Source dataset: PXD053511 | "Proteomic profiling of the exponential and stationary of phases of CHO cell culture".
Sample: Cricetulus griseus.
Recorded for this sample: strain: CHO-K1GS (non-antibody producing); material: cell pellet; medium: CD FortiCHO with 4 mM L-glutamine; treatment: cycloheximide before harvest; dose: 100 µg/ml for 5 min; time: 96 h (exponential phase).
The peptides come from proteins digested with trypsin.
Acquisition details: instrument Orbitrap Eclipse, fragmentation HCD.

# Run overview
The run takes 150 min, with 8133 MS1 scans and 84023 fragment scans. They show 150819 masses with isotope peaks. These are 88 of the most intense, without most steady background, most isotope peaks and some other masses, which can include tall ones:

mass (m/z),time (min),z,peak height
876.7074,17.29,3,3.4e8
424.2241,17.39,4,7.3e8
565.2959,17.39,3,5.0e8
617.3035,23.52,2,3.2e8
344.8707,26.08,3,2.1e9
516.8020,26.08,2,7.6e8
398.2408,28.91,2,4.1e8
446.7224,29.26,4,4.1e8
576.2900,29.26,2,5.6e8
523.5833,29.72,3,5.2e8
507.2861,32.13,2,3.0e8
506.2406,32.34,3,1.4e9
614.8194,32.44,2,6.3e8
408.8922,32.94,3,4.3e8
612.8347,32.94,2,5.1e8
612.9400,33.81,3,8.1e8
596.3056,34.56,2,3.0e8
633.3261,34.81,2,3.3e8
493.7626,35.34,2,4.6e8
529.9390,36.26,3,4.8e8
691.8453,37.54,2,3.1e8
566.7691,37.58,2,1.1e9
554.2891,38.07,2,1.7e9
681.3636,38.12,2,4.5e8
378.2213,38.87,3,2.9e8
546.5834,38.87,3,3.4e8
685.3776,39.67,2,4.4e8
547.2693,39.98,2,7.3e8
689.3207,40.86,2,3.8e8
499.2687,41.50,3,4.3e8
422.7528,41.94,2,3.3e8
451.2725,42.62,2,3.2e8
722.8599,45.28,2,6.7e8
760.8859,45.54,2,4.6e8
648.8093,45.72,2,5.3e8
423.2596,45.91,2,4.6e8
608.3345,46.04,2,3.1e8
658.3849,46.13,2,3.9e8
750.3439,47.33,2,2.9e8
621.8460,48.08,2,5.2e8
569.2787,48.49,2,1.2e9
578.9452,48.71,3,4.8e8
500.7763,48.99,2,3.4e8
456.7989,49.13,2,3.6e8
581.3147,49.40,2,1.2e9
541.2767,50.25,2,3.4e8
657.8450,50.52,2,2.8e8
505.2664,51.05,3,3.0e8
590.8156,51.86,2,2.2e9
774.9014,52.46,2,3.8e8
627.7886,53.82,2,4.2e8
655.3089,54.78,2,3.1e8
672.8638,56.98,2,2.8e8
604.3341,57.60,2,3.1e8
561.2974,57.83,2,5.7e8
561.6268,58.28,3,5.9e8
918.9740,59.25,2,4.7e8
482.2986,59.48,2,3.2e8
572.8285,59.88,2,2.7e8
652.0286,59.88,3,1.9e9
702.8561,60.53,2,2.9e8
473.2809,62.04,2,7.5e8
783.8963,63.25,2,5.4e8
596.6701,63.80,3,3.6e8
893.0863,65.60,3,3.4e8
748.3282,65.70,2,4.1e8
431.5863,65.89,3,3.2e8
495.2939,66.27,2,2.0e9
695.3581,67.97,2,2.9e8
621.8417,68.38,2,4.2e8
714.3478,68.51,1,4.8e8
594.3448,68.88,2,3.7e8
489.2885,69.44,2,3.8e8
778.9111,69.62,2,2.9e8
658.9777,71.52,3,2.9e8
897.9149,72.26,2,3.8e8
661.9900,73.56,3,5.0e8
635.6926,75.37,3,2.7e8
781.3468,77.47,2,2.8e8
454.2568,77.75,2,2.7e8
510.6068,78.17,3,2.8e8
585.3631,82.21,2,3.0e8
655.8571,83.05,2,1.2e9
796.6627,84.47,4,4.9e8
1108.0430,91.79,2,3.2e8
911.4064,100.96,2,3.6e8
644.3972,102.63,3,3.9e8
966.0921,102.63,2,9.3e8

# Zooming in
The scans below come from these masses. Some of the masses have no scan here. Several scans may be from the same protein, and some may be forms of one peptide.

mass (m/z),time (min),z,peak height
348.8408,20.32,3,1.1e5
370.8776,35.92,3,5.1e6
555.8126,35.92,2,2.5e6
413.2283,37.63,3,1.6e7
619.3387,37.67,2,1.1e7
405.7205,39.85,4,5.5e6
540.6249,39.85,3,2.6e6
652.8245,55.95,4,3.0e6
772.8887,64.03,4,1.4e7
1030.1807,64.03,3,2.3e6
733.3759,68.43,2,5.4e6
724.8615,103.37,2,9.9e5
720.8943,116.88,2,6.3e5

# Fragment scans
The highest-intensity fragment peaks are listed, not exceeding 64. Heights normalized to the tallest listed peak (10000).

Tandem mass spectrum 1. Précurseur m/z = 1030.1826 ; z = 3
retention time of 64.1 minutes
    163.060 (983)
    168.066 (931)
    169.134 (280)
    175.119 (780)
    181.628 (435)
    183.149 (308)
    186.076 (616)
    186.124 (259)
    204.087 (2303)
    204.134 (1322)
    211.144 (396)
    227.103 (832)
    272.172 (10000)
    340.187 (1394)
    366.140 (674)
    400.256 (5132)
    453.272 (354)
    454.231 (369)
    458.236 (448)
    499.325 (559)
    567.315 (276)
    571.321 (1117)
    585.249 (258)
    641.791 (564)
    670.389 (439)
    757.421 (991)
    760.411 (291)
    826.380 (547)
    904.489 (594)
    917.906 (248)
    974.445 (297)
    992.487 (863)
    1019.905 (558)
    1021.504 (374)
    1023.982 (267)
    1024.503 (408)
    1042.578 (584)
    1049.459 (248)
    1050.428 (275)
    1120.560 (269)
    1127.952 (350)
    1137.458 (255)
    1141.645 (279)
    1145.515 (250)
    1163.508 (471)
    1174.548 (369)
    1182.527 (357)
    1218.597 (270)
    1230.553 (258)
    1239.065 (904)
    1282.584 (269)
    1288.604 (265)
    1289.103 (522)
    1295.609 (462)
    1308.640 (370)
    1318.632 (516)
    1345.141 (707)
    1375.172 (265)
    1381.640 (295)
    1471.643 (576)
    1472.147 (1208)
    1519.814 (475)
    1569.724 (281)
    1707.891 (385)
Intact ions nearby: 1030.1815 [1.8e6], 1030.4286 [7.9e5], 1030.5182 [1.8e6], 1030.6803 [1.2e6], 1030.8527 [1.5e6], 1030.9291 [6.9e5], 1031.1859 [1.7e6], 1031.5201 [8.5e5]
Leading candidate: IPEINSSDMSAHVTSPSGHVTEAEIVPVGK - very strong
Protein: Filamin, beta (Flnb, G3HFM4)
Explained peaks:
183.149	a2
186.124	y2-H2O
204.134	y2
211.144	b2
340.187	b3
400.256	y4
453.272	b4
454.231	int PEIN
499.325	y5
567.315	b5
641.791	b12(2+)
760.411	y15(2+)
974.445	b19(2+)
992.487	y29(3+)
1023.982	b20(2+)
1024.503	prec-NH3(3+)
1042.578	y10
1141.645	y11
1145.515	b11
1174.548	b23(2+)
1230.553	b24-NH3(2+)
1239.065	b24(2+)
1282.584	b12
1295.609	b25(2+)
1318.632	y26(2+)
1345.141	b26(2+)
1375.172	y27(2+)
1381.640	b13
1519.814	y15
1569.724	b15
1707.891	y17

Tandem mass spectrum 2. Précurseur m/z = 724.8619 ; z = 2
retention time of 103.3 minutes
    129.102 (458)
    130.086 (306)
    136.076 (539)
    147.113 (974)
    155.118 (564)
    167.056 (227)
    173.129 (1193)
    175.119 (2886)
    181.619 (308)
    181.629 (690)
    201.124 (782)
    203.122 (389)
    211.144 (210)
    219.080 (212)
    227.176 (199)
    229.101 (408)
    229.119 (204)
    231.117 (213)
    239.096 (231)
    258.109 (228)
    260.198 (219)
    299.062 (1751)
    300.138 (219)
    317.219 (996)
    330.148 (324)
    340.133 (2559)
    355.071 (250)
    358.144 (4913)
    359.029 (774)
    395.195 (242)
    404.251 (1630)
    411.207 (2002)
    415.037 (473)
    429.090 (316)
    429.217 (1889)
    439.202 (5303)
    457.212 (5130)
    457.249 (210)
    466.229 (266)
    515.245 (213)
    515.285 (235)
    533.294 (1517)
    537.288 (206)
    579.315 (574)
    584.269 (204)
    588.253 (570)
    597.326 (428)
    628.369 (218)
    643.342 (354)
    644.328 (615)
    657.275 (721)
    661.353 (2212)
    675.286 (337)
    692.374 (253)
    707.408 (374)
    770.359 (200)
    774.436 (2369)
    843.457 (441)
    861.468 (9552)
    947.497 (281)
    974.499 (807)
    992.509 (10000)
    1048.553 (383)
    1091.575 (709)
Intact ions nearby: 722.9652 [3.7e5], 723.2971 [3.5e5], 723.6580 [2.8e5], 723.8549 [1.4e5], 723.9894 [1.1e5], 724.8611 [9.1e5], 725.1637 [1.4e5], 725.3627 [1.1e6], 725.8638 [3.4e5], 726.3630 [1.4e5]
Leading candidate: C[Pyro-carbamidomethyl]LTVMSLQESGLK - moderate
Protein: Filamin, beta (Flnb, G3HFM4), if the peptide is right
Explained peaks:
129.102	y1-H2O
130.086	y1-NH3
147.113	y1
173.129	int TV-CO
201.124	int TV
203.122	int VM-CO
219.080	int MS
229.101	a2
231.117	int VM
258.109	int QE
260.198	y2
317.219	y3
330.148	a3
340.133	b3-H2O
358.144	b3
404.251	y4
429.217	a4
439.202	b4-H2O
457.212	b4
515.285	y5-H2O
533.294	y5
537.288	y10-H2O(2+)
588.253	b5
643.342	y6-H2O
644.328	y6-NH3
657.275	b6-H2O
661.353	y6
675.286	b6
770.359	b7-H2O
774.436	y7
843.457	y8-H2O
861.468	y8
974.499	y9-H2O
992.509	y9
1091.575	y10

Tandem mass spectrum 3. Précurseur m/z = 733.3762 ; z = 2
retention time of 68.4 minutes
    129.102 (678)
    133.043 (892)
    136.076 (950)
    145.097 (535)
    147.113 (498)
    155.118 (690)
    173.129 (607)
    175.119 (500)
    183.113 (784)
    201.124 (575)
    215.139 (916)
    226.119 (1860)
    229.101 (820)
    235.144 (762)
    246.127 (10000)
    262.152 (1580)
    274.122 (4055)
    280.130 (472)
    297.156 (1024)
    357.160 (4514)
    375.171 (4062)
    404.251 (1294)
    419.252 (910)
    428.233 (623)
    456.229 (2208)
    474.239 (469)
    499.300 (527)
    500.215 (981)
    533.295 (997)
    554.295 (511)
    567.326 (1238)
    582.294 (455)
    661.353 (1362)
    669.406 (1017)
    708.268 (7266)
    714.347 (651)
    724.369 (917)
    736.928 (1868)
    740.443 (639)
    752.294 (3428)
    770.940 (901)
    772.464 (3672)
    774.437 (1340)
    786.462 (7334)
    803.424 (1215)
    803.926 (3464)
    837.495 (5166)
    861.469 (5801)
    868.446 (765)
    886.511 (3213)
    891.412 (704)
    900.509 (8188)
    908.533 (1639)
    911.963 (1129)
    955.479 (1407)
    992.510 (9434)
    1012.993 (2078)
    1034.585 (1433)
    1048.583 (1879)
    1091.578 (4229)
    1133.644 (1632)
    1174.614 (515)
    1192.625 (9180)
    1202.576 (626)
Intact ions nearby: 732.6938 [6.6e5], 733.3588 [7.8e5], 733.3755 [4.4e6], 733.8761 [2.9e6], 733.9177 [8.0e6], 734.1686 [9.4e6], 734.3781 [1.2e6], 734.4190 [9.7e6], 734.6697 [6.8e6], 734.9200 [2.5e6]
Leading candidate: C[Carbamidomethyl]LTVMSLQESGLK - very strong
Protein: Filamin, beta (Flnb, G3HFM4)
Explained peaks:
129.102	y1-H2O
133.043	a1
147.113	y1
173.129	int TV-CO
183.113	int TV-H2O
201.124	int TV
215.139	int LT
246.127	a2
274.122	b2
357.160	b3-H2O
375.171	b3
404.251	y4
456.229	b4-H2O
474.239	b4
533.295	y5
661.353	y6
724.369	prec-H2O(2+)
774.437	y7
861.469	y8
992.510	y9
1091.578	y10
1174.614	y11-H2O
1192.625	y11

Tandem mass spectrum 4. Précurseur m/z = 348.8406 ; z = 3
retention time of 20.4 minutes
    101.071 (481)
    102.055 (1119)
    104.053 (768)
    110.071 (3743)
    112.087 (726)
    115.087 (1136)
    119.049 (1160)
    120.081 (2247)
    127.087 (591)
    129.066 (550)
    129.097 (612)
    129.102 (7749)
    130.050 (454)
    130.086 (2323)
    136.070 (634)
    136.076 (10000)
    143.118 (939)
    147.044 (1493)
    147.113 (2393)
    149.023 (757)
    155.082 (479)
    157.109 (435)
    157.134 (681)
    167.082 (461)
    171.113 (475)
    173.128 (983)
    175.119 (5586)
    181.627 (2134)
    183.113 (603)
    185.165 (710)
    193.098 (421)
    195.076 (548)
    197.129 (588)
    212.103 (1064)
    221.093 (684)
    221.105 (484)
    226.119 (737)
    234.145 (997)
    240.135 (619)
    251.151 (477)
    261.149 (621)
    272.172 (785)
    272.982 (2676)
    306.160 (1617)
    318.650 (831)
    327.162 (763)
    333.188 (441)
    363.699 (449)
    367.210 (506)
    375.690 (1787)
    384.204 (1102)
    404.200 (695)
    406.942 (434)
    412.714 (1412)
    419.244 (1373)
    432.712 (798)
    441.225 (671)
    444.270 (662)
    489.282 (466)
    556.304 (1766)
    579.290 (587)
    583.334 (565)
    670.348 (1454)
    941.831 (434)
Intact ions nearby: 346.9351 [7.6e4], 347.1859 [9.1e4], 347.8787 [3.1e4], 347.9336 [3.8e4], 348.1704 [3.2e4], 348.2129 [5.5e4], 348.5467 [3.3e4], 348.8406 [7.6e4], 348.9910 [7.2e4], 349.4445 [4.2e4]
Leading candidate: YGGPNHIMR - very strong
Protein: Filamin, beta (Flnb, G3HFM4)
Explained peaks:
104.053	imm(M)
110.071	imm(H)
112.087	imm(R-NH3)
127.087	int GP-CO
136.076	imm(Y)
155.082	int GP
157.109	y1-H2O
175.119	y1
193.098	a2
212.103	int PN
221.093	b2
251.151	int HI
306.160	y2
327.162	y5-NH3(2+)
375.690	y6-NH3(2+)
384.204	y6(2+)
404.200	y7-NH3(2+)
412.714	y7(2+)
419.244	y3
432.712	y8-NH3(2+)
441.225	y8(2+)
556.304	y4
670.348	y5

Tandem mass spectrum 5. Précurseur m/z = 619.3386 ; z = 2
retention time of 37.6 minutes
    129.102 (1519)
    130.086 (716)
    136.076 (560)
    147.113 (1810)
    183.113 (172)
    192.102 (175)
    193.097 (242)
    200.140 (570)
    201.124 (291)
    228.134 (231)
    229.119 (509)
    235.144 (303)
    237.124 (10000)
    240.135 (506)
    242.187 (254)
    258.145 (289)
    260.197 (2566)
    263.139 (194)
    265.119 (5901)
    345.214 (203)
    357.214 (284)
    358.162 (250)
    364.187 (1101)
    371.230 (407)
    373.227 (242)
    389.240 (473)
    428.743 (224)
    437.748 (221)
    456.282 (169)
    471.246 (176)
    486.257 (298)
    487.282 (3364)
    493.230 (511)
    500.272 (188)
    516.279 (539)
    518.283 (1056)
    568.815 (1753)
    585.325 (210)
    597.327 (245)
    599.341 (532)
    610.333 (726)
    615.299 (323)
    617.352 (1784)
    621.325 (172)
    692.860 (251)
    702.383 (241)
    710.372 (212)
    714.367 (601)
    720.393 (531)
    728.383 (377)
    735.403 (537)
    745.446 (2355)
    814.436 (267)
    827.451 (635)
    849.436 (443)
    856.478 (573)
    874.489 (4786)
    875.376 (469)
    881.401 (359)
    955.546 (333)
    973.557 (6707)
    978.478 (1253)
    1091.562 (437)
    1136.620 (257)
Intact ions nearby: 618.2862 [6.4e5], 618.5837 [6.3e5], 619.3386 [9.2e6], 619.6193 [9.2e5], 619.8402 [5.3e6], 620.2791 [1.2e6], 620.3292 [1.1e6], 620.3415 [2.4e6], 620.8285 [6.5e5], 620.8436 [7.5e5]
Leading candidate: TYVEKVEELK - very strong
Protein: Acyl-CoA-binding protein (A0A8C2N4P5)
Explained peaks:
129.102	y1-H2O
130.086	y1-NH3
136.076	imm(Y)
147.113	y1
201.124	int VE-CO
229.119	int VE
235.144	int YV-CO
237.124	a2
240.135	int EK-H2O
242.187	y2-H2O
258.145	int EK
260.197	y2
263.139	int YV
265.119	b2
357.214	int VEK
358.162	int VEE
364.187	b3
371.230	y3-H2O
373.227	y6(2+)
389.240	y3
428.743	y7-H2O(2+)
437.748	y7(2+)
456.282	int VEKV
471.246	int VEEL
486.257	int EKVE
487.282	y8(2+)
493.230	b4
500.272	y4-H2O
518.283	y4
568.815	y9(2+)
599.341	y5-H2O
610.333	prec-H2O(2+)
617.352	y5
621.325	b5
702.383	b6-H2O
720.393	b6
745.446	y6
849.436	b7
856.478	y7-H2O
874.489	y7
955.546	y8-H2O
973.557	y8
978.478	b8
1091.562	b9
1136.620	y9

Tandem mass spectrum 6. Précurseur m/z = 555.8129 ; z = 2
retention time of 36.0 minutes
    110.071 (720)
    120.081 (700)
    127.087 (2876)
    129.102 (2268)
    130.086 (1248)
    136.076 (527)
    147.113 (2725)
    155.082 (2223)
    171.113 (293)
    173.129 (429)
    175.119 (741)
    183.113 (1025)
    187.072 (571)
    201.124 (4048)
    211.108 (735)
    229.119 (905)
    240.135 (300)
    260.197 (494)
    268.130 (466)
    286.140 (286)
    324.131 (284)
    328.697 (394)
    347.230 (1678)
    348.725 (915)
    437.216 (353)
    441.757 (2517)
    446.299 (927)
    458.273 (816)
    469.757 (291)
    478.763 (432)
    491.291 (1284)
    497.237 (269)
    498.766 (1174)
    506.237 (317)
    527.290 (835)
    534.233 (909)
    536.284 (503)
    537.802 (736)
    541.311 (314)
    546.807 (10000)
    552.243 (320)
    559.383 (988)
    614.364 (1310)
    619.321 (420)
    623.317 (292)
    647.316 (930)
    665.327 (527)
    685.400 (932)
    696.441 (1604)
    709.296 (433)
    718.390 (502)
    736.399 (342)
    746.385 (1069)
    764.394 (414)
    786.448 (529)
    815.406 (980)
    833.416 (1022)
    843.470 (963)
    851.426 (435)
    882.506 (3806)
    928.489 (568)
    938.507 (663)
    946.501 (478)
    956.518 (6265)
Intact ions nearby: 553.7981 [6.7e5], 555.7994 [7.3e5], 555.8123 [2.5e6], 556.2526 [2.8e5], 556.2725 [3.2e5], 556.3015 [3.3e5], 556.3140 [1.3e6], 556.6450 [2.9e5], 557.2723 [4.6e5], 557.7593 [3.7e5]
Leading candidate: EVGEHLVSIK - very strong
Protein: Filamin, beta (Flnb, G3HFM4)
Explained peaks:
110.071	imm(H)
129.102	y1-H2O
130.086	y1-NH3
147.113	y1
187.072	int GE
201.124	a2
211.108	b2-H2O
229.119	b2
260.197	y2
268.130	b3-H2O
286.140	b3
324.131	int GEH
347.230	y3
348.725	y6(2+)
437.216	int GEHL
441.757	y8(2+)
446.299	y4
491.291	y9(2+)
534.233	b5-H2O
546.807	prec-H2O(2+)
552.243	b5
559.383	y5
647.316	b6-H2O
665.327	b6
696.441	y6
736.399	a7
746.385	b7-H2O
764.394	b7
833.416	b8-H2O
851.426	b8
882.506	y8
946.501	b9-H2O

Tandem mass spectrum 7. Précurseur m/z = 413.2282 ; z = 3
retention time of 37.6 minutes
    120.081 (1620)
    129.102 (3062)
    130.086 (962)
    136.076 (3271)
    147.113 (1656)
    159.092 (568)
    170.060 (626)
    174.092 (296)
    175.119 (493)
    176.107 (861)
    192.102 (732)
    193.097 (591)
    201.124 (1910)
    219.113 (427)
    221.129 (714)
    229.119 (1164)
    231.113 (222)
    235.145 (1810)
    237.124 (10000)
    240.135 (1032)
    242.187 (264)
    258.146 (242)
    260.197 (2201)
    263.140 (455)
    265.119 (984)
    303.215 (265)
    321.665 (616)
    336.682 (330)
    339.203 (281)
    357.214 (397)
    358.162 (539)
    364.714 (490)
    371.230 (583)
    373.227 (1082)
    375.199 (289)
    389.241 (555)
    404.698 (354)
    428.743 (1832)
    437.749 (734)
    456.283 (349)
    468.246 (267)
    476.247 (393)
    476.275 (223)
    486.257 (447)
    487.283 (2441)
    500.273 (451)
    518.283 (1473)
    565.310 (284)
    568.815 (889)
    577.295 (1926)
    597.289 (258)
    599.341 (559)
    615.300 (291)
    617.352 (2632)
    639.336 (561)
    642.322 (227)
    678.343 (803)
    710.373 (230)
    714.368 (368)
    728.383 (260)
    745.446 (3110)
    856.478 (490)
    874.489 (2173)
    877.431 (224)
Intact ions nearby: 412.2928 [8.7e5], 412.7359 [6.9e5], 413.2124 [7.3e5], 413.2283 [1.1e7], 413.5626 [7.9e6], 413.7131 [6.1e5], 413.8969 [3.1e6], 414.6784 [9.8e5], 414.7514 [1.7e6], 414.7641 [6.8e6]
Same neutral mass as scan 5, in a different charge state and at about the same time. Shared peaks include that scan's y4, y5, y6, y6(2+), y7, y7(2+), y8(2+) and y9(2+).
Leading candidate: TYVEKVEELK - very strong
Protein: Acyl-CoA-binding protein (A0A8C2N4P5)
Explained peaks:
129.102	y1-H2O
130.086	y1-NH3
136.076	imm(Y)
147.113	y1
201.124	int VE-CO
229.119	int VE
235.145	int YV-CO
237.124	a2
240.135	int EK-H2O
242.187	y2-H2O
258.146	int EK
260.197	y2
263.140	int YV
265.119	b2
339.203	int VEK-H2O
357.214	int VEK
358.162	int VEE
364.714	y6-NH3(2+)
371.230	y3-H2O
373.227	y6(2+)
389.241	y3
428.743	y7-H2O(2+)
437.749	y7(2+)
456.283	int VEKV
486.257	int EKVE
487.283	y8(2+)
500.273	y4-H2O
518.283	y4
568.815	y9(2+)
599.341	y5-H2O
617.352	y5
745.446	y6
856.478	y7-H2O
874.489	y7

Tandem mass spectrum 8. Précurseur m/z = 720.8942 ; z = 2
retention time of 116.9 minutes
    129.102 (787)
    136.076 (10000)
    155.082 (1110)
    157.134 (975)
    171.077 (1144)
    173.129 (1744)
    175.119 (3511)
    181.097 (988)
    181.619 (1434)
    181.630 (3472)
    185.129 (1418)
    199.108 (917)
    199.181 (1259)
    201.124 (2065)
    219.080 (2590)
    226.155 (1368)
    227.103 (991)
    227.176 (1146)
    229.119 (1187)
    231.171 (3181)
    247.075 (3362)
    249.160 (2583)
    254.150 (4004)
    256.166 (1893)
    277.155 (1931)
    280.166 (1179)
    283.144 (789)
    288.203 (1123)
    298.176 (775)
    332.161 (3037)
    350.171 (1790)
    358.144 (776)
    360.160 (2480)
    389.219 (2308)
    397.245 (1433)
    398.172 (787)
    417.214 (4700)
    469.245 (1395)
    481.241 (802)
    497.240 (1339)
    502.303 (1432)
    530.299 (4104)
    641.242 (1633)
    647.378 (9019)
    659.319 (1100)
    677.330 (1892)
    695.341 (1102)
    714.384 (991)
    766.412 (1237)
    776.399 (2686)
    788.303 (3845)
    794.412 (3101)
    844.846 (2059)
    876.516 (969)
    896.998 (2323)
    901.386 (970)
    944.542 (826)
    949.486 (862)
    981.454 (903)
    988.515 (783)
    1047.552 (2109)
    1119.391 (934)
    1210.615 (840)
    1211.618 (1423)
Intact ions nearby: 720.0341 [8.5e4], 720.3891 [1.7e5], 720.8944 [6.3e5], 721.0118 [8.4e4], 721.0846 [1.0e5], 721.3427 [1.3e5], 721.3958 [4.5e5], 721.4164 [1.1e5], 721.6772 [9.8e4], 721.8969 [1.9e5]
Leading candidate: VSYFPTVPGVYIV - very strong
Protein: Filamin, beta (Flnb, G3HFM4)
Explained peaks:
136.076	imm(Y)
231.171	y2
254.150	int VPG
280.166	int PTV-H2O
298.176	int PTV
332.161	b3-H2O
350.171	b3
398.172	int SYF
417.214	int PGVY
469.245	a4
497.240	b4
530.299	int PGVYI
647.378	y6
677.330	b6-H2O
695.341	b6
766.412	a7
776.399	b7-H2O
794.412	b7
944.542	y9
1047.552	b10
1210.615	b11

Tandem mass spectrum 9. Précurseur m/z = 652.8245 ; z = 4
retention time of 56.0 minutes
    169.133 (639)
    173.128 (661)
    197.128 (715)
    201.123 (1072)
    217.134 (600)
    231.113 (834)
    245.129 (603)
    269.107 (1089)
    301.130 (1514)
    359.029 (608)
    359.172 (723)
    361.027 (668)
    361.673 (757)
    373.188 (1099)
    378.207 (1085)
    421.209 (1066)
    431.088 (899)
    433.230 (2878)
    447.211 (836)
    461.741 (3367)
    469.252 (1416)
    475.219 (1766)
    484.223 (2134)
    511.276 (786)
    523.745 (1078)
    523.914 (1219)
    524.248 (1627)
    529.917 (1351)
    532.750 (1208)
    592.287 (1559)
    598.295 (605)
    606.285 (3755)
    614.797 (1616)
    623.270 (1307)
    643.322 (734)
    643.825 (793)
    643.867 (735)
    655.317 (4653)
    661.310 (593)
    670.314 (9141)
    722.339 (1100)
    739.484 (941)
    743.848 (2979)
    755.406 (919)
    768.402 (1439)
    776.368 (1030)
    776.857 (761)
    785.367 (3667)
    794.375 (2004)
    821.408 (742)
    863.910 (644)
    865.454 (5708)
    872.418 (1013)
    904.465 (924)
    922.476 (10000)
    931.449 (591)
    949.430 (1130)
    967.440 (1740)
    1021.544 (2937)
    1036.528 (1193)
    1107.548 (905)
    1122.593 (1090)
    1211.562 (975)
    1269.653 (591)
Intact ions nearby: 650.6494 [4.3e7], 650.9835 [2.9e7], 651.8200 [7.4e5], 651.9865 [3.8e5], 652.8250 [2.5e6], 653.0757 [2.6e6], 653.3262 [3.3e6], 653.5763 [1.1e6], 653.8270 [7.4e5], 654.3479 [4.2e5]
Leading candidate: YHGQHVTGSPFQFTVGPLGEGGAHK - very strong
Protein: Filamin, beta (Flnb, G3HFM4)
Explained peaks:
173.128	int VT-CO
201.123	int VT
217.134	int PF-CO
245.129	int PF
301.130	b2
361.673	b6(2+)
373.188	int PFQ
433.230	y9(2+)
447.211	b12(3+)
461.741	y10(2+)
469.252	y5
475.219	b9-H2O(2+)
484.223	b9(2+)
511.276	y11(2+)
523.745	b10-H2O(2+)
524.248	int FQFT
529.917	b14(3+)
532.750	b10(2+)
598.295	y6
606.285	b11(2+)
623.270	b5
655.317	y7
661.310	b12-H2O(2+)
670.314	b12(2+)
722.339	b6
743.848	b13(2+)
768.402	y8
785.367	b14-H2O(2+)
794.375	b14(2+)
863.910	b16-NH3(2+)
865.454	y9
872.418	b16(2+)
904.465	y10-H2O
922.476	y10
949.430	b9-H2O
967.440	b9
1021.544	y11
1122.593	y12
1211.562	b11
1269.653	y13

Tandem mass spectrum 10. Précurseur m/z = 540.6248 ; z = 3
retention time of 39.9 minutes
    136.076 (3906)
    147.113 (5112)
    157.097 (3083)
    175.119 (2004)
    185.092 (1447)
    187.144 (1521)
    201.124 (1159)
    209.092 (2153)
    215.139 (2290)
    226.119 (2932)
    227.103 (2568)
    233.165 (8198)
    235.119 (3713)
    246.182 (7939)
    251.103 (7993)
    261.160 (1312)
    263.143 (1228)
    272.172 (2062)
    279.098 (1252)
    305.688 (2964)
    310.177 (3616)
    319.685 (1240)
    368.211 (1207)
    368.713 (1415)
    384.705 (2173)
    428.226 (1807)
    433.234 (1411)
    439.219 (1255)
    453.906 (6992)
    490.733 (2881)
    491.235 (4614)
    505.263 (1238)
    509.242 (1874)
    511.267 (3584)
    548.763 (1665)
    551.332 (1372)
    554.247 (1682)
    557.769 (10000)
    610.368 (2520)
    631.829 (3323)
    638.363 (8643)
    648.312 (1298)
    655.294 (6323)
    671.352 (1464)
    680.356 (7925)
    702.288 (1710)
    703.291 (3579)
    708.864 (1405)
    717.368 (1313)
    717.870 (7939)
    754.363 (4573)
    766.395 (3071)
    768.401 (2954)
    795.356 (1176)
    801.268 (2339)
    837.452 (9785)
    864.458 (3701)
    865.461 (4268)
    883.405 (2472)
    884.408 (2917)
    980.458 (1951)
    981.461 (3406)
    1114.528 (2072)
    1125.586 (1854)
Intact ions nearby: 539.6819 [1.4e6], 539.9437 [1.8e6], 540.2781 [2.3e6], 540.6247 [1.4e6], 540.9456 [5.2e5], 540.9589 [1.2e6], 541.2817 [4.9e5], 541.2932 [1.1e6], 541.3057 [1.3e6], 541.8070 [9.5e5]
Leading candidate: FIPHENGIHTIDVK - strong
Protein: Filamin, beta (Flnb, G3HFM4)
Explained peaks:
147.113	y1
233.165	a2
246.182	y2
261.160	b2
453.906	y12(3+)
631.829	y11(2+)
648.312	int PHENGI
671.352	y12-H2O(2+)
680.356	y12(2+)
1125.586	y10

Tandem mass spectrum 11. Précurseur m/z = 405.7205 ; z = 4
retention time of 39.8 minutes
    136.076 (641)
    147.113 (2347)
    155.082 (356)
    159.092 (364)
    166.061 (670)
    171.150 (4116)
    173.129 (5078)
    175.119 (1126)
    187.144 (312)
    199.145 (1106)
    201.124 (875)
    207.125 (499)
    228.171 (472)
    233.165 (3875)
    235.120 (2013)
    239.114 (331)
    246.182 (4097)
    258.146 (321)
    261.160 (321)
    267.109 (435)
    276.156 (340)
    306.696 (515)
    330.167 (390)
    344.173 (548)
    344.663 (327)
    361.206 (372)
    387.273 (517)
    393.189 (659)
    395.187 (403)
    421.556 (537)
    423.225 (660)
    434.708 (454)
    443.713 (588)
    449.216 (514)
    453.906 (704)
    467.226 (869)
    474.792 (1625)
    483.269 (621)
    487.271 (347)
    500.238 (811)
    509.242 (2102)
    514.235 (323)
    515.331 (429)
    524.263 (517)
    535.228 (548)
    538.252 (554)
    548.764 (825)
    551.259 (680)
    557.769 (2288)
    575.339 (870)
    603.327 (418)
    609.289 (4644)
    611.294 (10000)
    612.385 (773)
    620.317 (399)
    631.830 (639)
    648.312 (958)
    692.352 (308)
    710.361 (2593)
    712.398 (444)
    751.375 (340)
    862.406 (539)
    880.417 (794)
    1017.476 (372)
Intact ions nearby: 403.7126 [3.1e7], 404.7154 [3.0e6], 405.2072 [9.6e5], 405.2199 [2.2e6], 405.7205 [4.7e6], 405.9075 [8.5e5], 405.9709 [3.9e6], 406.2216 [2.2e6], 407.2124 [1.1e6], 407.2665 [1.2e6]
The same neutral mass as scan 10, at another charge and at about the same time. Recurring here: scan 10's b2, y1, y2, y11(2+) and y12(3+).
Leading candidate: FIPHENGIHTIDVK - very strong
Protein: Filamin, beta (Flnb, G3HFM4)
Explained peaks:
147.113	y1
228.171	y2-H2O
233.165	a2
246.182	y2
261.160	b2
361.206	y3
421.556	y11(3+)
453.906	y12(3+)
575.339	y5
631.830	y11(2+)
712.398	y6

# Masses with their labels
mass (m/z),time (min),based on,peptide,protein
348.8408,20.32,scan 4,YGGPNHIMR,Flnb
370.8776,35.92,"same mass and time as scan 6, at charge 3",EVGEHLVSIK,Flnb
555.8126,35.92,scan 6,EVGEHLVSIK,Flnb
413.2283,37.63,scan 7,TYVEKVEELK,Acyl-CoA-binding protein (A0A8C2N4P5)
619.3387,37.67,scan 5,TYVEKVEELK,Acyl-CoA-binding protein (A0A8C2N4P5)
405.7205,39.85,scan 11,FIPHENGIHTIDVK,Flnb
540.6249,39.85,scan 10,FIPHENGIHTIDVK,Flnb
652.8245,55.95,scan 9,YHGQHVTGSPFQFTVGPLGEGGAHK,Flnb
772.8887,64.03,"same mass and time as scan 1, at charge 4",IPEINSSDMSAHVTSPSGHVTEAEIVPVGK,Flnb
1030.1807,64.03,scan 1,IPEINSSDMSAHVTSPSGHVTEAEIVPVGK,Flnb
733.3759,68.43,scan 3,C[Carbamidomethyl]LTVMSLQESGLK,Flnb
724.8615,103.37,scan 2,C[Pyro-carbamidomethyl]LTVMSLQESGLK (uncertain),"Flnb, if the peptide is right"
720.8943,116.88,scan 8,VSYFPTVPGVYIV,Flnb

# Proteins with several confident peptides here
- Scans 1, 3, 4, 6, 8, 9, 10 and 11: 7 peptides of Filamin, beta (Flnb, G3HFM4). These scans cover residues 1970-1979, 2059-2071, 2121-2150, 2171-2195, 2289-2301, 2347-2360 and 2456-2464 of its 2602 residues. Scan 2 may belong here too.